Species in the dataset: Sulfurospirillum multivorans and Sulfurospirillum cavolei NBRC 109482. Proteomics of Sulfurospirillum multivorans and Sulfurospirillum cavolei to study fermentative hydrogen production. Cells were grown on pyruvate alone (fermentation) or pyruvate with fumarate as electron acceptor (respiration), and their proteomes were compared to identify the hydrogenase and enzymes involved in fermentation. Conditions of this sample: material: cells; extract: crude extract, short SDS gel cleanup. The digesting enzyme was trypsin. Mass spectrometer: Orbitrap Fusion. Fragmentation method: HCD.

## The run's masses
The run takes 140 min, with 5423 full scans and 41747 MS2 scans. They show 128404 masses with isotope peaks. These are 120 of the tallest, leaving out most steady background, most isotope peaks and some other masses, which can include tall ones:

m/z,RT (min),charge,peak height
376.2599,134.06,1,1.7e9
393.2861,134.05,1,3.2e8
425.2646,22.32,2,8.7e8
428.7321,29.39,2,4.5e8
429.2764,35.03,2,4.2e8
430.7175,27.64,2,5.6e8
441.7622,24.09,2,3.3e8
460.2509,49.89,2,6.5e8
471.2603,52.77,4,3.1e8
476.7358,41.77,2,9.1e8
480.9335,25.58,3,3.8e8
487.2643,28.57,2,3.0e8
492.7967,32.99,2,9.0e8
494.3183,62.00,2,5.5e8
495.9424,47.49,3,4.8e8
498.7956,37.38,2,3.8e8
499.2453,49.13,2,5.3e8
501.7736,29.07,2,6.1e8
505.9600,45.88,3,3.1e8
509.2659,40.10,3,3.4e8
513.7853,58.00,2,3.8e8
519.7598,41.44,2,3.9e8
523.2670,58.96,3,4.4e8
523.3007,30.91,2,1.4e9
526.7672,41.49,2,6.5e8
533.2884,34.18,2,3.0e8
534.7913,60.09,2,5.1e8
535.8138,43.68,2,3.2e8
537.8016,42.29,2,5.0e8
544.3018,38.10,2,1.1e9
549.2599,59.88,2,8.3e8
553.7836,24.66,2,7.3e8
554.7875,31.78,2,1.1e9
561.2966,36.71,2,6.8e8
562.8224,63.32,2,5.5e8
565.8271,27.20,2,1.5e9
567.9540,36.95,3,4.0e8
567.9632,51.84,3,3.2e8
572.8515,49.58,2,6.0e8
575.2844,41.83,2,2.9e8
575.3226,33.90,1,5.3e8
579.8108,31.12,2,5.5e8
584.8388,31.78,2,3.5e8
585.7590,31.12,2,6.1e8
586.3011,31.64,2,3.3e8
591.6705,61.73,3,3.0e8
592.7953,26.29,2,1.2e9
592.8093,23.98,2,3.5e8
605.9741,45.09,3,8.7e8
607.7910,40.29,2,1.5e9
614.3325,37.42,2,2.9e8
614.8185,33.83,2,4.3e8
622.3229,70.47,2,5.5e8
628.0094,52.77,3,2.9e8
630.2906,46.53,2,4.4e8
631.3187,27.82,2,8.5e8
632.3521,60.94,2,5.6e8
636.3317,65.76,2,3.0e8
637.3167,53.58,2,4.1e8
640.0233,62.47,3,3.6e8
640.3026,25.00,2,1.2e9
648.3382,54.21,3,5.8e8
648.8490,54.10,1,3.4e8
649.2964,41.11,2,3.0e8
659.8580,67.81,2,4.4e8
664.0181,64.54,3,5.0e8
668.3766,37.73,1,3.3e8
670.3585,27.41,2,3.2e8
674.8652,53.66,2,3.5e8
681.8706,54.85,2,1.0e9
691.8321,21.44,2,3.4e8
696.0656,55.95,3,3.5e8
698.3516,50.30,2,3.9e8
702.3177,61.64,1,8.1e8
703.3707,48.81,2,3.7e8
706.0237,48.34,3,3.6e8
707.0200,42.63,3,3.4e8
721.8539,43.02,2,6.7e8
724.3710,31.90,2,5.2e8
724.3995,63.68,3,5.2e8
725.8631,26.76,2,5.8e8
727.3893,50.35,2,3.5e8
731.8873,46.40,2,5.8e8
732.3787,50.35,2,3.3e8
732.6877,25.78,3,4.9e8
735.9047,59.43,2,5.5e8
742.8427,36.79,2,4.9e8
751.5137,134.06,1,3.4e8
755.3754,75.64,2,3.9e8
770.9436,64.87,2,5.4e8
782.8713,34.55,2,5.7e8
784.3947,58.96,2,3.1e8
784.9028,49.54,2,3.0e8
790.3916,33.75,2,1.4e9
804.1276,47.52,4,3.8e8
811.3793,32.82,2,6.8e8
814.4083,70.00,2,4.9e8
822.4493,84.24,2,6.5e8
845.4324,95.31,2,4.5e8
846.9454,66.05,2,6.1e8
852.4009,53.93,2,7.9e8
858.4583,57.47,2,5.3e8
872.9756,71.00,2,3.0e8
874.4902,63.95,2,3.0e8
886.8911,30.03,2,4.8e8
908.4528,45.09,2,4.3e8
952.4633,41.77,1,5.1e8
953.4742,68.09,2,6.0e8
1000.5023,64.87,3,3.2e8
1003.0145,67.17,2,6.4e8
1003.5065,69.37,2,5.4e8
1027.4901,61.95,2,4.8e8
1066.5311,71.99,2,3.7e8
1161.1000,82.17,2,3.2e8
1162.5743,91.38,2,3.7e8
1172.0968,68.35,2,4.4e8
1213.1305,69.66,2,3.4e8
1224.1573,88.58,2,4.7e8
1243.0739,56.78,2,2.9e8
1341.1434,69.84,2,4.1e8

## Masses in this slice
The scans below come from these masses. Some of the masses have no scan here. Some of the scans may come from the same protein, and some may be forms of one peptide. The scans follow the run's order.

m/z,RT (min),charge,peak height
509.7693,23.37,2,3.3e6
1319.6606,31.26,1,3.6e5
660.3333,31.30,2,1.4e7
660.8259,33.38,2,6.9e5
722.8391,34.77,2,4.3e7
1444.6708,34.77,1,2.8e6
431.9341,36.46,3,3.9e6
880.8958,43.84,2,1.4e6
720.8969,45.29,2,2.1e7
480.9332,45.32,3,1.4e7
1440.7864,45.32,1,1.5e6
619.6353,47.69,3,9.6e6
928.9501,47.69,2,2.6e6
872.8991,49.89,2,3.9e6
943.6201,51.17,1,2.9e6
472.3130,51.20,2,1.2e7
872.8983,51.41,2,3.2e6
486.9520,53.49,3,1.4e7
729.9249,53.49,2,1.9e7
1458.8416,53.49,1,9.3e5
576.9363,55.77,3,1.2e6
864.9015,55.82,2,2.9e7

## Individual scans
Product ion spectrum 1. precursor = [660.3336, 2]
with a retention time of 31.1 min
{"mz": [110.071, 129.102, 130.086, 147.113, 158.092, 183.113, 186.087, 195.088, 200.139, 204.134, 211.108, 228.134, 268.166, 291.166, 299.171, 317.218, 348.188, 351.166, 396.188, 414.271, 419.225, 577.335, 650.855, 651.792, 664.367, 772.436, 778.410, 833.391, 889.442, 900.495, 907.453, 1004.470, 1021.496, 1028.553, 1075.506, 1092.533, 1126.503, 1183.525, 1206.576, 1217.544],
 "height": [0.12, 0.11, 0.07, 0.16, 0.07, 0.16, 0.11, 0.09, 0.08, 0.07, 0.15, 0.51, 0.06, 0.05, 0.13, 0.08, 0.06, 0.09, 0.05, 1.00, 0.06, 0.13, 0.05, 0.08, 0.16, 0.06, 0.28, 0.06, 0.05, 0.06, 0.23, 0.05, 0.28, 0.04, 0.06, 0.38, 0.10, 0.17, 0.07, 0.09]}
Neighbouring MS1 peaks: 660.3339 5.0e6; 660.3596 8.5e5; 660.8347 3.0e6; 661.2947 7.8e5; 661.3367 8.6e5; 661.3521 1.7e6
Annotated peaks: 414.271 y4, 228.134 b2, 1092.533 y10, 1021.496 y9, 778.410 y7, 907.453 y8, 664.367 y6, 147.113 y1, 211.108 b2-NH3, 577.335 y5, 299.171 b3, 129.102 y1-H2O, 186.087 NA internal, 200.139 a2, 317.218 y3, 130.086 y1-NH3, 158.092 NA-CO internal, 1206.576 y11, 268.166 PGI internal, 1075.506 y10-NH3, 889.442 y8-H2O, 1004.470 y9-NH3, 396.188 b4-NH3
Top hit: LNANENSYPGIK (prob. 0.99)
Protein: ATP synthase subunit delta (atpH, A0AA86ALX9)
Probably mixed in: RYPEIIQAGSGK (2+), giving 204.134 y2, 291.166 y3, 348.188 y4, 419.225 y5, 772.436 b6, 900.495 b7, 1028.553 b9

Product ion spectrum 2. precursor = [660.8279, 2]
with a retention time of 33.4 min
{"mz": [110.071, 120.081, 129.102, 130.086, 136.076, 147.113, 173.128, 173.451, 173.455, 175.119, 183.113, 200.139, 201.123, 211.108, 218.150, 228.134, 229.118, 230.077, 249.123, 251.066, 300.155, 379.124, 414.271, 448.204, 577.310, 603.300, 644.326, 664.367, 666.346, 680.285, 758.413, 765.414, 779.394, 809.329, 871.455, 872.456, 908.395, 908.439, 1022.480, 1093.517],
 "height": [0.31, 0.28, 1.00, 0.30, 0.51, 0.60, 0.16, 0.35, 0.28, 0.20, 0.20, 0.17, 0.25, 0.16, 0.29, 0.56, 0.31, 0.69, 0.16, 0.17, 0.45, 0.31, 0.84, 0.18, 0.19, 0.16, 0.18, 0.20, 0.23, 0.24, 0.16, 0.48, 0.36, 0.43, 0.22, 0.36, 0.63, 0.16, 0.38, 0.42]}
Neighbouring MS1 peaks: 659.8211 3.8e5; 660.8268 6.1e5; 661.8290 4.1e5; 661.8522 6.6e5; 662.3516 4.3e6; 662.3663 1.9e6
Compared with scan 1, the neutral mass is about 0.99 Da heavier. Shared peaks include that scan's b2, y1, y4 and y6. Shifted by that mass: that scan's y7 to 779.394, y8 to 908.439, y9 to 1022.480, y10 to 1093.517.
Annotated peaks: 129.102 y1-H2O, 414.271 y4, 147.113 y1, 228.134 b2, 136.076 imm Y, 1093.517 y10, 1022.480 y9, 779.394 y7, 130.086 y1-NH3, 664.367 y6, 200.139 a2, 908.439 y8, 211.108 b2-NH3
Top hit: LNANEN(deam)SYPGIK (prob. 0.99)
Protein: ATP synthase subunit delta (atpH, A0AA86ALX9)

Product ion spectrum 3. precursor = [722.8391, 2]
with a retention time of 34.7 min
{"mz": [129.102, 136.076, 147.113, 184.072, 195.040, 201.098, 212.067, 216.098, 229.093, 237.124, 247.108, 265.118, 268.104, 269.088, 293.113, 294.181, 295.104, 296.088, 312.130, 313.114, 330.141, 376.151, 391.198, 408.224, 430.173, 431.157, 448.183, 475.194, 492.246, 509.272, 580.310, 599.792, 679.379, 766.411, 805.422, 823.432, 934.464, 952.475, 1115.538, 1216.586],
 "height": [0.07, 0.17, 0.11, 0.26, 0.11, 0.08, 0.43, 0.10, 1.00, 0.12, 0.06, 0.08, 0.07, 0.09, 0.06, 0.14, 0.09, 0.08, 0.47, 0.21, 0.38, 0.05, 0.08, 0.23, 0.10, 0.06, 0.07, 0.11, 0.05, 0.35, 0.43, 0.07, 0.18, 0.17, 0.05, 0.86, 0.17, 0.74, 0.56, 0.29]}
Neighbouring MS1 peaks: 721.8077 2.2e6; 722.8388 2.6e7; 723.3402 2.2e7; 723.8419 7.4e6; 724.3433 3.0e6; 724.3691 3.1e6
Annotated peaks: 229.093 b2, 823.432 y8, 952.475 y9, 1115.538 y10, 312.130 b3-H2O, 212.067 b2-NH3, 580.310 y5, 330.141 b3, 509.272 y4, 1216.586 y11, 408.224 y3, 313.114 b3-NH3, 679.379 y6, 934.464 y9-H2O, 136.076 imm Y, 766.411 y7, 294.181 y2, 237.124 TY-CO internal, 475.194 b4-H2O, 147.113 y1, 216.098 NT internal, 201.098 a2, 265.118 TY internal, 391.198 y3-NH3, 129.102 y1-H2O, 599.792 y11-H2O++, 247.108 TY-H2O internal, 293.113 YE internal, 492.246 y4-NH3, 805.422 y8-H2O
Top hit: NNTYEGSVATNFK (prob. 0.99)
Protein: ATP synthase subunit delta (atpH, A0AA86ALX9)

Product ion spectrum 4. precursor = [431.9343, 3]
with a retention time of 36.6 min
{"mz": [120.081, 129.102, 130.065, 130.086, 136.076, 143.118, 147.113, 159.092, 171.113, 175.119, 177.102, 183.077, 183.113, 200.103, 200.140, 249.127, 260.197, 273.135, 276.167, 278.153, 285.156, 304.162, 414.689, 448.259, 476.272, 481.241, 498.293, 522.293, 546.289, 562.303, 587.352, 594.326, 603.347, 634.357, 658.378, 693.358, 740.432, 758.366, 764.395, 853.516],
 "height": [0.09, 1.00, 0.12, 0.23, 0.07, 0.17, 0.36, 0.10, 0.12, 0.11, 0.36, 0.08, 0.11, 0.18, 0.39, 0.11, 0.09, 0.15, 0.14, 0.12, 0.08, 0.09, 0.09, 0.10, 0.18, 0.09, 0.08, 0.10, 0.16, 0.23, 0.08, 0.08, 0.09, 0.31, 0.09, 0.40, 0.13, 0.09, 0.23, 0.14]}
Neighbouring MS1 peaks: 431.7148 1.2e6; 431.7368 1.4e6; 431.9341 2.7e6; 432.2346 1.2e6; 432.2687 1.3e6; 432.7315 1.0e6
Annotated peaks: 129.102 y1-H2O, 147.113 y1, 130.086 y1-NH3, 853.516 y7, 740.432 y6, 260.197 y2
Top hit: LKAQLTEHILK (prob. 0.90)
Protein: ATP synthase subunit delta (atpH, A0AA86ALX9)

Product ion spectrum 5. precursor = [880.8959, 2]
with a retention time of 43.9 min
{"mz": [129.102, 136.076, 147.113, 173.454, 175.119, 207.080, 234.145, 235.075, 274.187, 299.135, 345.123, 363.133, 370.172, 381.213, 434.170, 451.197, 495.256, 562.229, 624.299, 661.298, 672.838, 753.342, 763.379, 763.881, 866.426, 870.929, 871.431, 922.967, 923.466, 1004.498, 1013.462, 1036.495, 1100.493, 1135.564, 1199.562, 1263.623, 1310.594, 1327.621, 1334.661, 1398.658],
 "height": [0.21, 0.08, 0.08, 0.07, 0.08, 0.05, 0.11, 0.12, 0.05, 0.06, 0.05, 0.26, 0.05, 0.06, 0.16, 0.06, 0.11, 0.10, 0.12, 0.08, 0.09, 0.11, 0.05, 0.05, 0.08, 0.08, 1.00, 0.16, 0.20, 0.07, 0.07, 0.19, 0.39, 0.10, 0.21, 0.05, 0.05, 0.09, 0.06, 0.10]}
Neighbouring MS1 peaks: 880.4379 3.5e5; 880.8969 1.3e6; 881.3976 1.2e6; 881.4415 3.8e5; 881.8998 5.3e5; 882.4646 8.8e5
Annotated peaks: 1100.493 y9, 363.133 b3, 129.102 y1-H2O, 1199.562 y10, 1036.495 y9-CH4SO, 434.170 b4, 624.299 y5, 235.075 b2, 495.256 y4, 753.342 y6, 234.145 y2, 1398.658 y12, 562.229 b5, 1135.564 y10-CH4SO, 1327.621 y11, 866.426 y7, 147.113 y1, 661.298 b6, 1013.462 y8, 381.213 y3, 299.135 b3-CH4SO, 1334.661 y12-CH4SO, 1310.594 y11-NH3, 345.123 b3-H2O, 1263.623 y11-CH4SO, 207.080 a2, 370.172 b4-CH4SO
Top hit: M(ox)SQAQVSM(ox)LEENFSK (prob. 0.99)
Protein: ATP synthase subunit delta (atpH, A0AA86ALX9)

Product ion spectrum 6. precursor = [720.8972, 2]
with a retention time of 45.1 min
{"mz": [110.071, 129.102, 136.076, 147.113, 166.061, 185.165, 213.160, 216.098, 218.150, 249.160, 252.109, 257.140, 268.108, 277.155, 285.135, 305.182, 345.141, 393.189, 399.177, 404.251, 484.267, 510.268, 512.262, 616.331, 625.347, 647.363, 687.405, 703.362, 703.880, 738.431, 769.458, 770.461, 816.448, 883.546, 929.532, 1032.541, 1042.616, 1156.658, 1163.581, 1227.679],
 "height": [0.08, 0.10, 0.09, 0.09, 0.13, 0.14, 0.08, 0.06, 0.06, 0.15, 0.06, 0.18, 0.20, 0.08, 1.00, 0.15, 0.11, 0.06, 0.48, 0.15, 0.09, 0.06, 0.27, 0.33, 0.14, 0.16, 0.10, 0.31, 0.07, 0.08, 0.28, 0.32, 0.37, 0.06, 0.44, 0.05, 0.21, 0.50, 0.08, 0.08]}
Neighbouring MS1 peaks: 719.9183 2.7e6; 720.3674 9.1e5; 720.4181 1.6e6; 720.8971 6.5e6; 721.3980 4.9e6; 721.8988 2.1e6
Annotated peaks: 285.135 b2, 1156.658 y11, 399.177 b3, 929.532 y9, 816.448 y8, 616.331 y6, 703.362 y7, 512.262 b4, 1042.616 y10, 257.140 a2, 647.363 y12++, 404.251 y4, 305.182 y3, 625.347 b5, 129.102 y1-H2O, 147.113 y1, 484.267 a4, 738.431 b6, 110.071 imm H, 252.109 HN internal, 218.150 y2, 510.268 b9-H2O++
Top hit: FHNIILSPDVSAK (prob. 0.99)
Protein: ATP synthase subunit delta (atpH, A0AA86ALX9)

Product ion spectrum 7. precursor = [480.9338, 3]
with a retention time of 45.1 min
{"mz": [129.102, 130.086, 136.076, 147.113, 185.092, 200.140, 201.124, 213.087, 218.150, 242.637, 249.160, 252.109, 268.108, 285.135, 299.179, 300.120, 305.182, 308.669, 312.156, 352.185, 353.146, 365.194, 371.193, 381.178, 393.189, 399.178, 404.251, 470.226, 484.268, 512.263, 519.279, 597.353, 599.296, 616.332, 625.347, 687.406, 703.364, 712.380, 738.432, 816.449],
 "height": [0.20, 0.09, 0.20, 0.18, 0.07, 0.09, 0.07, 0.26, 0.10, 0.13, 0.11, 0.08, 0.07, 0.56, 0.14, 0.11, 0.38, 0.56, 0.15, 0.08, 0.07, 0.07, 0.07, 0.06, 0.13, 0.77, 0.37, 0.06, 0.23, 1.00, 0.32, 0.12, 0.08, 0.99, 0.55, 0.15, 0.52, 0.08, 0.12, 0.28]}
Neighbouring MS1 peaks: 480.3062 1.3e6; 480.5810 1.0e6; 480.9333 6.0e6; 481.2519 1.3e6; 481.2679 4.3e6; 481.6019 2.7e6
Same neutral mass as scan 6, in a different charge state and at about the same time. The peaks in common include scan 6's b6, y1, y2, y3, y4, y6, y7 and y8.
Annotated peaks: 512.263 b4, 616.332 y6, 399.178 b3, 308.669 y6++, 285.135 b2, 625.347 b5, 703.364 y7, 305.182 y3, 404.251 y4, 519.279 y5, 816.449 y8, 213.087 PD internal, 484.268 a4, 129.102 y1-H2O, 147.113 y1, 312.156 PDV internal, 597.353 a5, 738.432 b6, 300.120 SPD internal, 218.150 y2, 130.086 y1-NH3, 200.140 y2-H2O, 352.185 y7++, 252.109 HN internal, 185.092 SP internal, 201.124 y2-NH3, 365.194 HNI internal, 470.226 PDVSA internal
Top hit: FHNIILSPDVSAK (prob. 0.99)
Protein: ATP synthase subunit delta (atpH, A0AA86ALX9)

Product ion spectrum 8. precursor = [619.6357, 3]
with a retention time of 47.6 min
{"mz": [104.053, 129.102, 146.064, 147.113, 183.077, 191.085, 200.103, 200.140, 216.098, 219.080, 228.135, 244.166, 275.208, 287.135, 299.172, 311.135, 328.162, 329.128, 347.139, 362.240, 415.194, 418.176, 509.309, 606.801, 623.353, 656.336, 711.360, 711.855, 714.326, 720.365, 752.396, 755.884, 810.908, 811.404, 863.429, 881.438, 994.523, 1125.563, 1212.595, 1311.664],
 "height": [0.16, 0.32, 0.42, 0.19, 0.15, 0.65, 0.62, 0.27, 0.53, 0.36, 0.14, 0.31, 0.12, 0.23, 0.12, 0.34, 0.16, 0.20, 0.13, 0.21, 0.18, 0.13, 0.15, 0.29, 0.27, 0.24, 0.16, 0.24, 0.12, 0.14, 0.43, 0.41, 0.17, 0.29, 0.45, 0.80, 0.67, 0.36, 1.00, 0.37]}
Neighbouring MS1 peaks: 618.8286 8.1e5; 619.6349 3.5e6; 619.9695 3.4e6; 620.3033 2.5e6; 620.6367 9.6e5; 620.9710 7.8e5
Annotated peaks: 1212.595 y10, 881.438 y7, 994.523 y8, 191.085 a2, 200.103 QA internal, 216.098 SQ internal, 863.429 y15++, 752.396 y6, 755.884 y13++, 1311.664 y11, 219.080 b2, 1125.563 y9, 129.102 y1-H2O, 606.801 y10++, 811.404 y14-NH3++, 200.140 QV-CO internal, 623.353 y5, 711.855 y12-NH3++, 656.336 y11++, 287.135 SQA internal, 362.240 y3, 329.128 b3-H2O, 147.113 y1, 415.194 SQAQ internal, 810.908 y14-H2O++, 104.053 imm M, 711.360 y12-H2O++, 328.162 QAQ internal, 509.309 y4, 720.365 y12++, 228.135 QV internal, 418.176 b4, 347.139 b3, 299.172 AQV internal, 714.326 b7-H2O, 275.208 y2
Top hit: MSQAQVSMLEENFSKK (prob. 0.99)
Protein: ATP synthase subunit delta (atpH, A0AA86ALX9)

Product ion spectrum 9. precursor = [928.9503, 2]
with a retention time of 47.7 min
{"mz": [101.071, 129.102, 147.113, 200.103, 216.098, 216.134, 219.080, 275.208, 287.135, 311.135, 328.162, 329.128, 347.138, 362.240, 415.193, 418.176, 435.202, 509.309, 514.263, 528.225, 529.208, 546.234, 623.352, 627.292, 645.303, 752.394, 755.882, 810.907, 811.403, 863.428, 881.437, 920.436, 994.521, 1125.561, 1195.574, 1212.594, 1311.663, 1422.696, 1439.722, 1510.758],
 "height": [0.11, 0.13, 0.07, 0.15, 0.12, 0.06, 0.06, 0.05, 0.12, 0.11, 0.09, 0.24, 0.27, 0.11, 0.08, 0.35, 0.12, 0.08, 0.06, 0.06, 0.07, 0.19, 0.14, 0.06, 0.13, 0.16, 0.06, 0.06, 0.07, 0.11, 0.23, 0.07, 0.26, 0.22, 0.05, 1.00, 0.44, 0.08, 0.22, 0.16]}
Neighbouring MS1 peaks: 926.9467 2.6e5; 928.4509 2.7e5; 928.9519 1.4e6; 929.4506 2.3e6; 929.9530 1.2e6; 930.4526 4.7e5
The same neutral mass as scan 8, at another charge and at about the same time. Recurring here: scan 8's y6, y7, y8, y9, y10, y11, y13++ and y15++.
Annotated peaks: 1212.594 y10, 1311.663 y11, 418.176 b4, 347.138 b3, 994.521 y8, 329.128 b3-H2O, 881.437 y7, 1125.561 y9, 1439.722 y12, 546.234 b5, 752.394 y6, 1510.758 y13, 200.103 QA internal, 623.352 y5, 129.102 y1-H2O, 645.303 b6, 287.135 SQA internal, 216.098 SQ internal, 863.428 y15++, 362.240 y3, 101.071 imm Q, 328.162 QAQ internal, 509.309 y4, 1422.696 y12-NH3, 415.193 SQAQ internal, 811.403 y14-NH3++, 920.436 parent-NH3++, 147.113 y1, 529.208 b5-NH3, 219.080 b2, 810.907 y14-H2O++, 627.292 b6-H2O, 216.134 SK internal, 755.882 y13++, 528.225 b5-H2O, 1195.574 y10-NH3, 275.208 y2
Top hit: MSQAQVSMLEENFSKK (prob. 0.99)
Protein: ATP synthase subunit delta (atpH, A0AA86ALX9)

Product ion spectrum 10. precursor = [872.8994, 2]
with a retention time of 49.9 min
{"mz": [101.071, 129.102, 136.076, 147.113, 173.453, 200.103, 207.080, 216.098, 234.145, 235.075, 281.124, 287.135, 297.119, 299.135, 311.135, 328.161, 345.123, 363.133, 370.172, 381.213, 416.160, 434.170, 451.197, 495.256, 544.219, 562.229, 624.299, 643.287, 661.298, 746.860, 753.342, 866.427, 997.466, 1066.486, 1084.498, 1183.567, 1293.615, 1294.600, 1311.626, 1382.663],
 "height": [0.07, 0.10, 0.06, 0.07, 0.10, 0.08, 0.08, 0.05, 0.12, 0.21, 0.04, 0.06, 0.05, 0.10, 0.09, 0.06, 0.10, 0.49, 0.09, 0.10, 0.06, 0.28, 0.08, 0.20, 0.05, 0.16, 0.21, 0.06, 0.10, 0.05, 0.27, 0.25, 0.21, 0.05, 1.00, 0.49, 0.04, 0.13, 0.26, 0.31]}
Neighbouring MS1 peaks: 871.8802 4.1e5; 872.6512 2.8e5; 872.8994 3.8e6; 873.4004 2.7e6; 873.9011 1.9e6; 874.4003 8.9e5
Against scan 5, the neutral mass is about 15.99 Da lighter. Recurring here: that scan's b6, y1, y2, y3, y4, y5, y6 and y7. Moved by the same mass: scan 5's y8 to 997.466, y9 to 1084.498, y10 to 1183.567, y11 to 1311.626, y12 to 1382.663.
Annotated peaks: 1084.498 y9, 363.133 b3, 1183.567 y10, 1382.663 y12, 434.170 b4, 753.342 y6, 1311.626 y11, 866.427 y7, 235.075 b2, 624.299 y5, 997.466 y8, 495.256 y4, 562.229 b5, 1294.600 y11-NH3, 234.145 y2, 129.102 y1-H2O, 661.298 b6, 299.135 b3-CH4SO, 345.123 b3-H2O, 381.213 y3, 370.172 b4-CH4SO, 207.080 a2, 200.103 QA internal, 101.071 imm Q, 147.113 y1, 416.160 b4-H2O, 643.287 b6-H2O, 328.161 QAQ internal, 287.135 SQA internal, 746.860 y13-H2O++, 544.219 b5-H2O, 216.098 SQ internal, 1066.486 y9-H2O, 1293.615 y11-H2O
Top hit: M(ox)SQAQVSMLEENFSK (prob. 0.99)
Protein: ATP synthase subunit delta (atpH, A0AA86ALX9)

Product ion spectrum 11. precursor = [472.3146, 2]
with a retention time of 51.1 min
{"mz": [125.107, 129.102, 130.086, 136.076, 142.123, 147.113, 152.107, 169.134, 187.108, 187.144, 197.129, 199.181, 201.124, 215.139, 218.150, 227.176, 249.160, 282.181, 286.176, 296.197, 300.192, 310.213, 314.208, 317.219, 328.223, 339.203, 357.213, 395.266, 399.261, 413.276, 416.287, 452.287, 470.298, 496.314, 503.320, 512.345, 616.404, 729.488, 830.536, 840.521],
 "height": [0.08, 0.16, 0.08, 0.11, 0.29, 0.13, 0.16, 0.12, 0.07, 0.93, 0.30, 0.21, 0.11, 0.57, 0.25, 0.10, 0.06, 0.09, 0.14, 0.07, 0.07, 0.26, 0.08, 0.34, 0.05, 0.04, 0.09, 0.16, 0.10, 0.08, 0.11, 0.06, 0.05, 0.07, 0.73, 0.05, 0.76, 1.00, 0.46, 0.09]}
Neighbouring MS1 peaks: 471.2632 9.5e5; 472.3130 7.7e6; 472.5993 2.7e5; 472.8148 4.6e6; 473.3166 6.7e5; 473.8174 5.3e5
Annotated peaks: 729.488 y7, 187.144 a2, 616.404 y6, 503.320 y5, 215.139 b2, 830.536 y8, 317.219 y3, 197.129 b2-H2O, 310.213 b3-H2O, 218.150 y2, 199.181 LI-CO internal, 129.102 y1-H2O, 286.176 SVV internal, 147.113 y1, 201.124 y2-NH3, 416.287 y4, 399.261 y4-NH3, 227.176 LI internal, 357.213 SVVA internal, 413.276 LISV internal, 130.086 y1-NH3, 314.208 LIS internal, 296.197 LIS-H2O internal, 187.108 SV internal, 300.192 y3-NH3, 328.223 b3
Top hit: LTLISVVAK (prob. 0.99)
Protein: ATP synthase subunit delta (atpH, A0AA86ALX9)

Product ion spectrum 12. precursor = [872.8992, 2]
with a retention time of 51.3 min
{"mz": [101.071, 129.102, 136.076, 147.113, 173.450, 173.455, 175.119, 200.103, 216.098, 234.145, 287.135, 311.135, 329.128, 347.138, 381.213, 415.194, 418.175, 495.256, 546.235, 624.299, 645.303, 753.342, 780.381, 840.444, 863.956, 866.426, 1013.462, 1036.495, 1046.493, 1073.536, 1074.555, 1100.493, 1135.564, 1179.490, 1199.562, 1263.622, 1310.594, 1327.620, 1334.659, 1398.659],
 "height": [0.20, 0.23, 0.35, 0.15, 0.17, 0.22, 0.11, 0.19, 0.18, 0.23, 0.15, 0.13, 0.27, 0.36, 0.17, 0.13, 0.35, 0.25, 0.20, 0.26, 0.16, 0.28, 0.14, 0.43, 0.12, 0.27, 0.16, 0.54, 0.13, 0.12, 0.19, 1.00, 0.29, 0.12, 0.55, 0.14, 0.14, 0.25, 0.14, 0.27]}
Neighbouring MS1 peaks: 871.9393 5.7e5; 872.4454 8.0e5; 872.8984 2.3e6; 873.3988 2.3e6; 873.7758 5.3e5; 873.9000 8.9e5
Same precursor as scan 10. A modification may sit on another residue here, which would move the fragments between the two sites. Shared peaks include that scan's y1, y2, y3, y4, y5, y6 and y7.
Annotated peaks: 1100.493 y9, 1199.562 y10, 1036.495 y9-CH4SO, 347.138 b3, 418.175 b4, 1135.564 y10-CH4SO, 753.342 y6, 866.426 y7, 1398.659 y12, 329.128 b3-H2O, 624.299 y5, 495.256 y4, 1327.620 y11, 234.145 y2, 129.102 y1-H2O, 101.071 imm Q, 546.235 b5, 200.103 QA internal, 216.098 SQ internal, 381.213 y3, 1013.462 y8, 645.303 b6, 287.135 SQA internal, 147.113 y1, 1310.594 y11-NH3, 1263.622 y11-CH4SO, 1334.659 y12-CH4SO, 415.194 SQAQ internal
Top hit: MSQAQVSM(ox)LEENFSK (prob. 0.99)
Protein: ATP synthase subunit delta (atpH, A0AA86ALX9)

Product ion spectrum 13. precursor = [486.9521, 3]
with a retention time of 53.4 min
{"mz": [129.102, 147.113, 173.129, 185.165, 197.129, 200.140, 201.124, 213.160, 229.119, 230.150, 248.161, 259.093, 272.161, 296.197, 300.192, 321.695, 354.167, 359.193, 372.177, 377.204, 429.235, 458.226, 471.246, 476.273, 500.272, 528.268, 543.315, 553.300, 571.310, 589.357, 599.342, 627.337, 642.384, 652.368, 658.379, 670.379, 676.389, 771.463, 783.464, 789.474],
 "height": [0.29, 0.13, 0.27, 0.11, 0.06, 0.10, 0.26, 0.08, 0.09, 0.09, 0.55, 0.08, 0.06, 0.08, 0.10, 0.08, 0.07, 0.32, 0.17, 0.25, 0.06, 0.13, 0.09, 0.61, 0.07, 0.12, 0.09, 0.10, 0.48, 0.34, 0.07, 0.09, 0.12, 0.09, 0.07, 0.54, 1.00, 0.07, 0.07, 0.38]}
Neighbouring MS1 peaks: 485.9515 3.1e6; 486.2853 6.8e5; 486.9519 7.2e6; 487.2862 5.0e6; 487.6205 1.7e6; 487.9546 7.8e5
Annotated peaks: 676.389 y6, 476.273 y4, 248.161 y2, 670.379 b6, 571.310 b5, 789.474 y7, 589.357 y5, 359.193 y3-H2O, 129.102 y1-H2O, 173.129 LS-CO internal, 201.124 LS internal, 377.204 y3, 372.177 EEL internal, 458.226 b4, 147.113 y1, 642.384 a6, 185.165 LV-CO internal, 553.300 b5-H2O, 300.192 VLS internal, 200.140 b2, 229.119 VE internal, 652.368 b6-H2O, 471.246 EELV internal, 543.315 a5, 230.150 y2-H2O, 213.160 LV internal, 259.093 EE internal, 771.463 y7-H2O, 354.167 EEL-H2O internal, 658.379 y6-H2O, 500.272 KEEL internal, 783.464 b7, 429.235 SLVE internal
Top hit: AKEELVLSLVETK (prob. 0.99)
Protein: ATP synthase subunit delta (atpH, A0AA86ALX9)

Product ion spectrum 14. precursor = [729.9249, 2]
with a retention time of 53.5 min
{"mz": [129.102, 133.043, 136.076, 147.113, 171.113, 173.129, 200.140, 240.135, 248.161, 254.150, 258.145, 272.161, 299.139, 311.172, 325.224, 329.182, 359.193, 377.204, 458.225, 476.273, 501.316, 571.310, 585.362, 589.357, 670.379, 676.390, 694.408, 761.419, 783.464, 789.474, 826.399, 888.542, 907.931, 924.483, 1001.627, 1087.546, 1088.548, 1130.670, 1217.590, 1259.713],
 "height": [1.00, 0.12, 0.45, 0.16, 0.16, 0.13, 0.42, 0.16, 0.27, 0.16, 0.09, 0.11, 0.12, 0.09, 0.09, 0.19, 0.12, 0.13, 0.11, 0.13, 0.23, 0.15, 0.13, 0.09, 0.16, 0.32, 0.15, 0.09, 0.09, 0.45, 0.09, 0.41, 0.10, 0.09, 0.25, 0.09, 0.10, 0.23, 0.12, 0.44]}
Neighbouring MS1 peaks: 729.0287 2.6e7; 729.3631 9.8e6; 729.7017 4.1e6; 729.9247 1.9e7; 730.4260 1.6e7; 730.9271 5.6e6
The same neutral mass as scan 13, in a different charge state and at about the same time. Shared peaks include scan 13's b7, y1, y2, y3, y4, y5, y6 and y7.
Annotated peaks: 129.102 y1-H2O, 789.474 y7, 1259.713 y11, 200.140 b2, 888.542 y8, 676.390 y6, 248.161 y2, 1001.627 y9, 1130.670 y10, 501.316 y9++, 329.182 b3, 670.379 b6, 147.113 y1, 240.135 KE-H2O internal, 571.310 b5, 694.408 y12++, 377.204 y3, 476.273 y4, 359.193 y3-H2O, 458.225 b4, 783.464 b7, 311.172 b3-H2O, 589.357 y5, 258.145 KE internal
Top hit: AKEELVLSLVETK (prob. 0.99)
Protein: ATP synthase subunit delta (atpH, A0AA86ALX9)

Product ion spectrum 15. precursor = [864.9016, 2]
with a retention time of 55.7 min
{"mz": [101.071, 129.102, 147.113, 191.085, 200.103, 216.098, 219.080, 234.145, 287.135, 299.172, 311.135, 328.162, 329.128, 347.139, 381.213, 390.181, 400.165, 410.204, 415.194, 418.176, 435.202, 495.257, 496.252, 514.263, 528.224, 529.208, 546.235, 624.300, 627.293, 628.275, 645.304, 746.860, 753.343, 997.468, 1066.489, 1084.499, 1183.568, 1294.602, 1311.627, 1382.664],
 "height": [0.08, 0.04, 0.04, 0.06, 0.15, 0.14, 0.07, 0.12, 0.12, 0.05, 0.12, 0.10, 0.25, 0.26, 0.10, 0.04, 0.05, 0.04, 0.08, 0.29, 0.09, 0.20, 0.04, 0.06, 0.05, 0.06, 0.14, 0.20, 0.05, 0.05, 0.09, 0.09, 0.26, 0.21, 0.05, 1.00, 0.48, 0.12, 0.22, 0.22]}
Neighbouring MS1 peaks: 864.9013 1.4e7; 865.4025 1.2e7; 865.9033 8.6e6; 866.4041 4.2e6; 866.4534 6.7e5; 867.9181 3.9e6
Compared with scan 12, the neutral mass is about 16.00 Da lighter. Recurring here: that scan's b5, b6, y1, y2, y3, y4, y5 and y6. Shifted by that mass: that scan's y8 to 997.468, y9 to 1084.499, y10 to 1183.568, y11 to 1311.627, y12 to 1382.664.
Annotated peaks: 1084.499 y9, 1183.568 y10, 418.176 b4, 753.343 y6, 347.139 b3, 329.128 b3-H2O, 1382.664 y12, 1311.627 y11, 997.468 y8, 624.300 y5, 495.257 y4, 200.103 QA internal, 546.235 b5, 216.098 SQ internal, 287.135 SQA internal, 234.145 y2, 1294.602 y11-NH3, 381.213 y3, 328.162 QAQ internal, 645.304 b6, 746.860 y13-H2O++, 415.194 SQAQ internal, 101.071 imm Q, 219.080 b2, 529.208 b5-NH3, 191.085 a2, 299.172 AQV internal, 627.293 b6-H2O, 528.224 b5-H2O, 400.165 b4-H2O, 628.275 b6-NH3, 1066.489 y9-H2O, 390.181 a4, 147.113 y1, 129.102 y1-H2O
Top hit: MSQAQVSMLEENFSK (prob. 0.99)
Protein: ATP synthase subunit delta (atpH, A0AA86ALX9)

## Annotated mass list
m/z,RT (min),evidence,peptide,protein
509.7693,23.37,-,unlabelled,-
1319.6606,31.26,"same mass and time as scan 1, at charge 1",LNANENSYPGIK,atpH
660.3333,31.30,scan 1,LNANENSYPGIK,atpH
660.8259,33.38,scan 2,LNANEN(deam)SYPGIK,atpH
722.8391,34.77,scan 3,NNTYEGSVATNFK,atpH
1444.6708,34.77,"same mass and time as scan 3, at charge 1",NNTYEGSVATNFK,atpH
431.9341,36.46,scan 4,LKAQLTEHILK,atpH
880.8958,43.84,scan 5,M(ox)SQAQVSM(ox)LEENFSK,atpH
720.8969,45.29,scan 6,FHNIILSPDVSAK,atpH
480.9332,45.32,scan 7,FHNIILSPDVSAK,atpH
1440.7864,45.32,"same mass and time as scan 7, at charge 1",FHNIILSPDVSAK,atpH
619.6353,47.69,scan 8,MSQAQVSMLEENFSKK,atpH
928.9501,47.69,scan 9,MSQAQVSMLEENFSKK,atpH
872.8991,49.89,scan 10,M(ox)SQAQVSMLEENFSK,atpH
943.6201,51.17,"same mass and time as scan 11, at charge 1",LTLISVVAK,atpH
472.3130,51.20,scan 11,LTLISVVAK,atpH
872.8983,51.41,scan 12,MSQAQVSM(ox)LEENFSK,atpH
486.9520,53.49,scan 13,AKEELVLSLVETK,atpH
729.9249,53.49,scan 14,AKEELVLSLVETK,atpH
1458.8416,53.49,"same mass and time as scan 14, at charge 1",AKEELVLSLVETK,atpH
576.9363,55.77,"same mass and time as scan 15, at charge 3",MSQAQVSMLEENFSK,atpH
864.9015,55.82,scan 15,MSQAQVSMLEENFSK,atpH

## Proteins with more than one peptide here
- Scans 1, 2, 3, 4, 5, 6, 7, 8, 9, 10, 11, 12, 13, 14 and 15: 8 peptides of ATP synthase subunit delta (atpH, A0AA86ALX9). These scans cover residues 41-66, 83-91, 101-129, 136-147 and 164-174 of its 176 residues.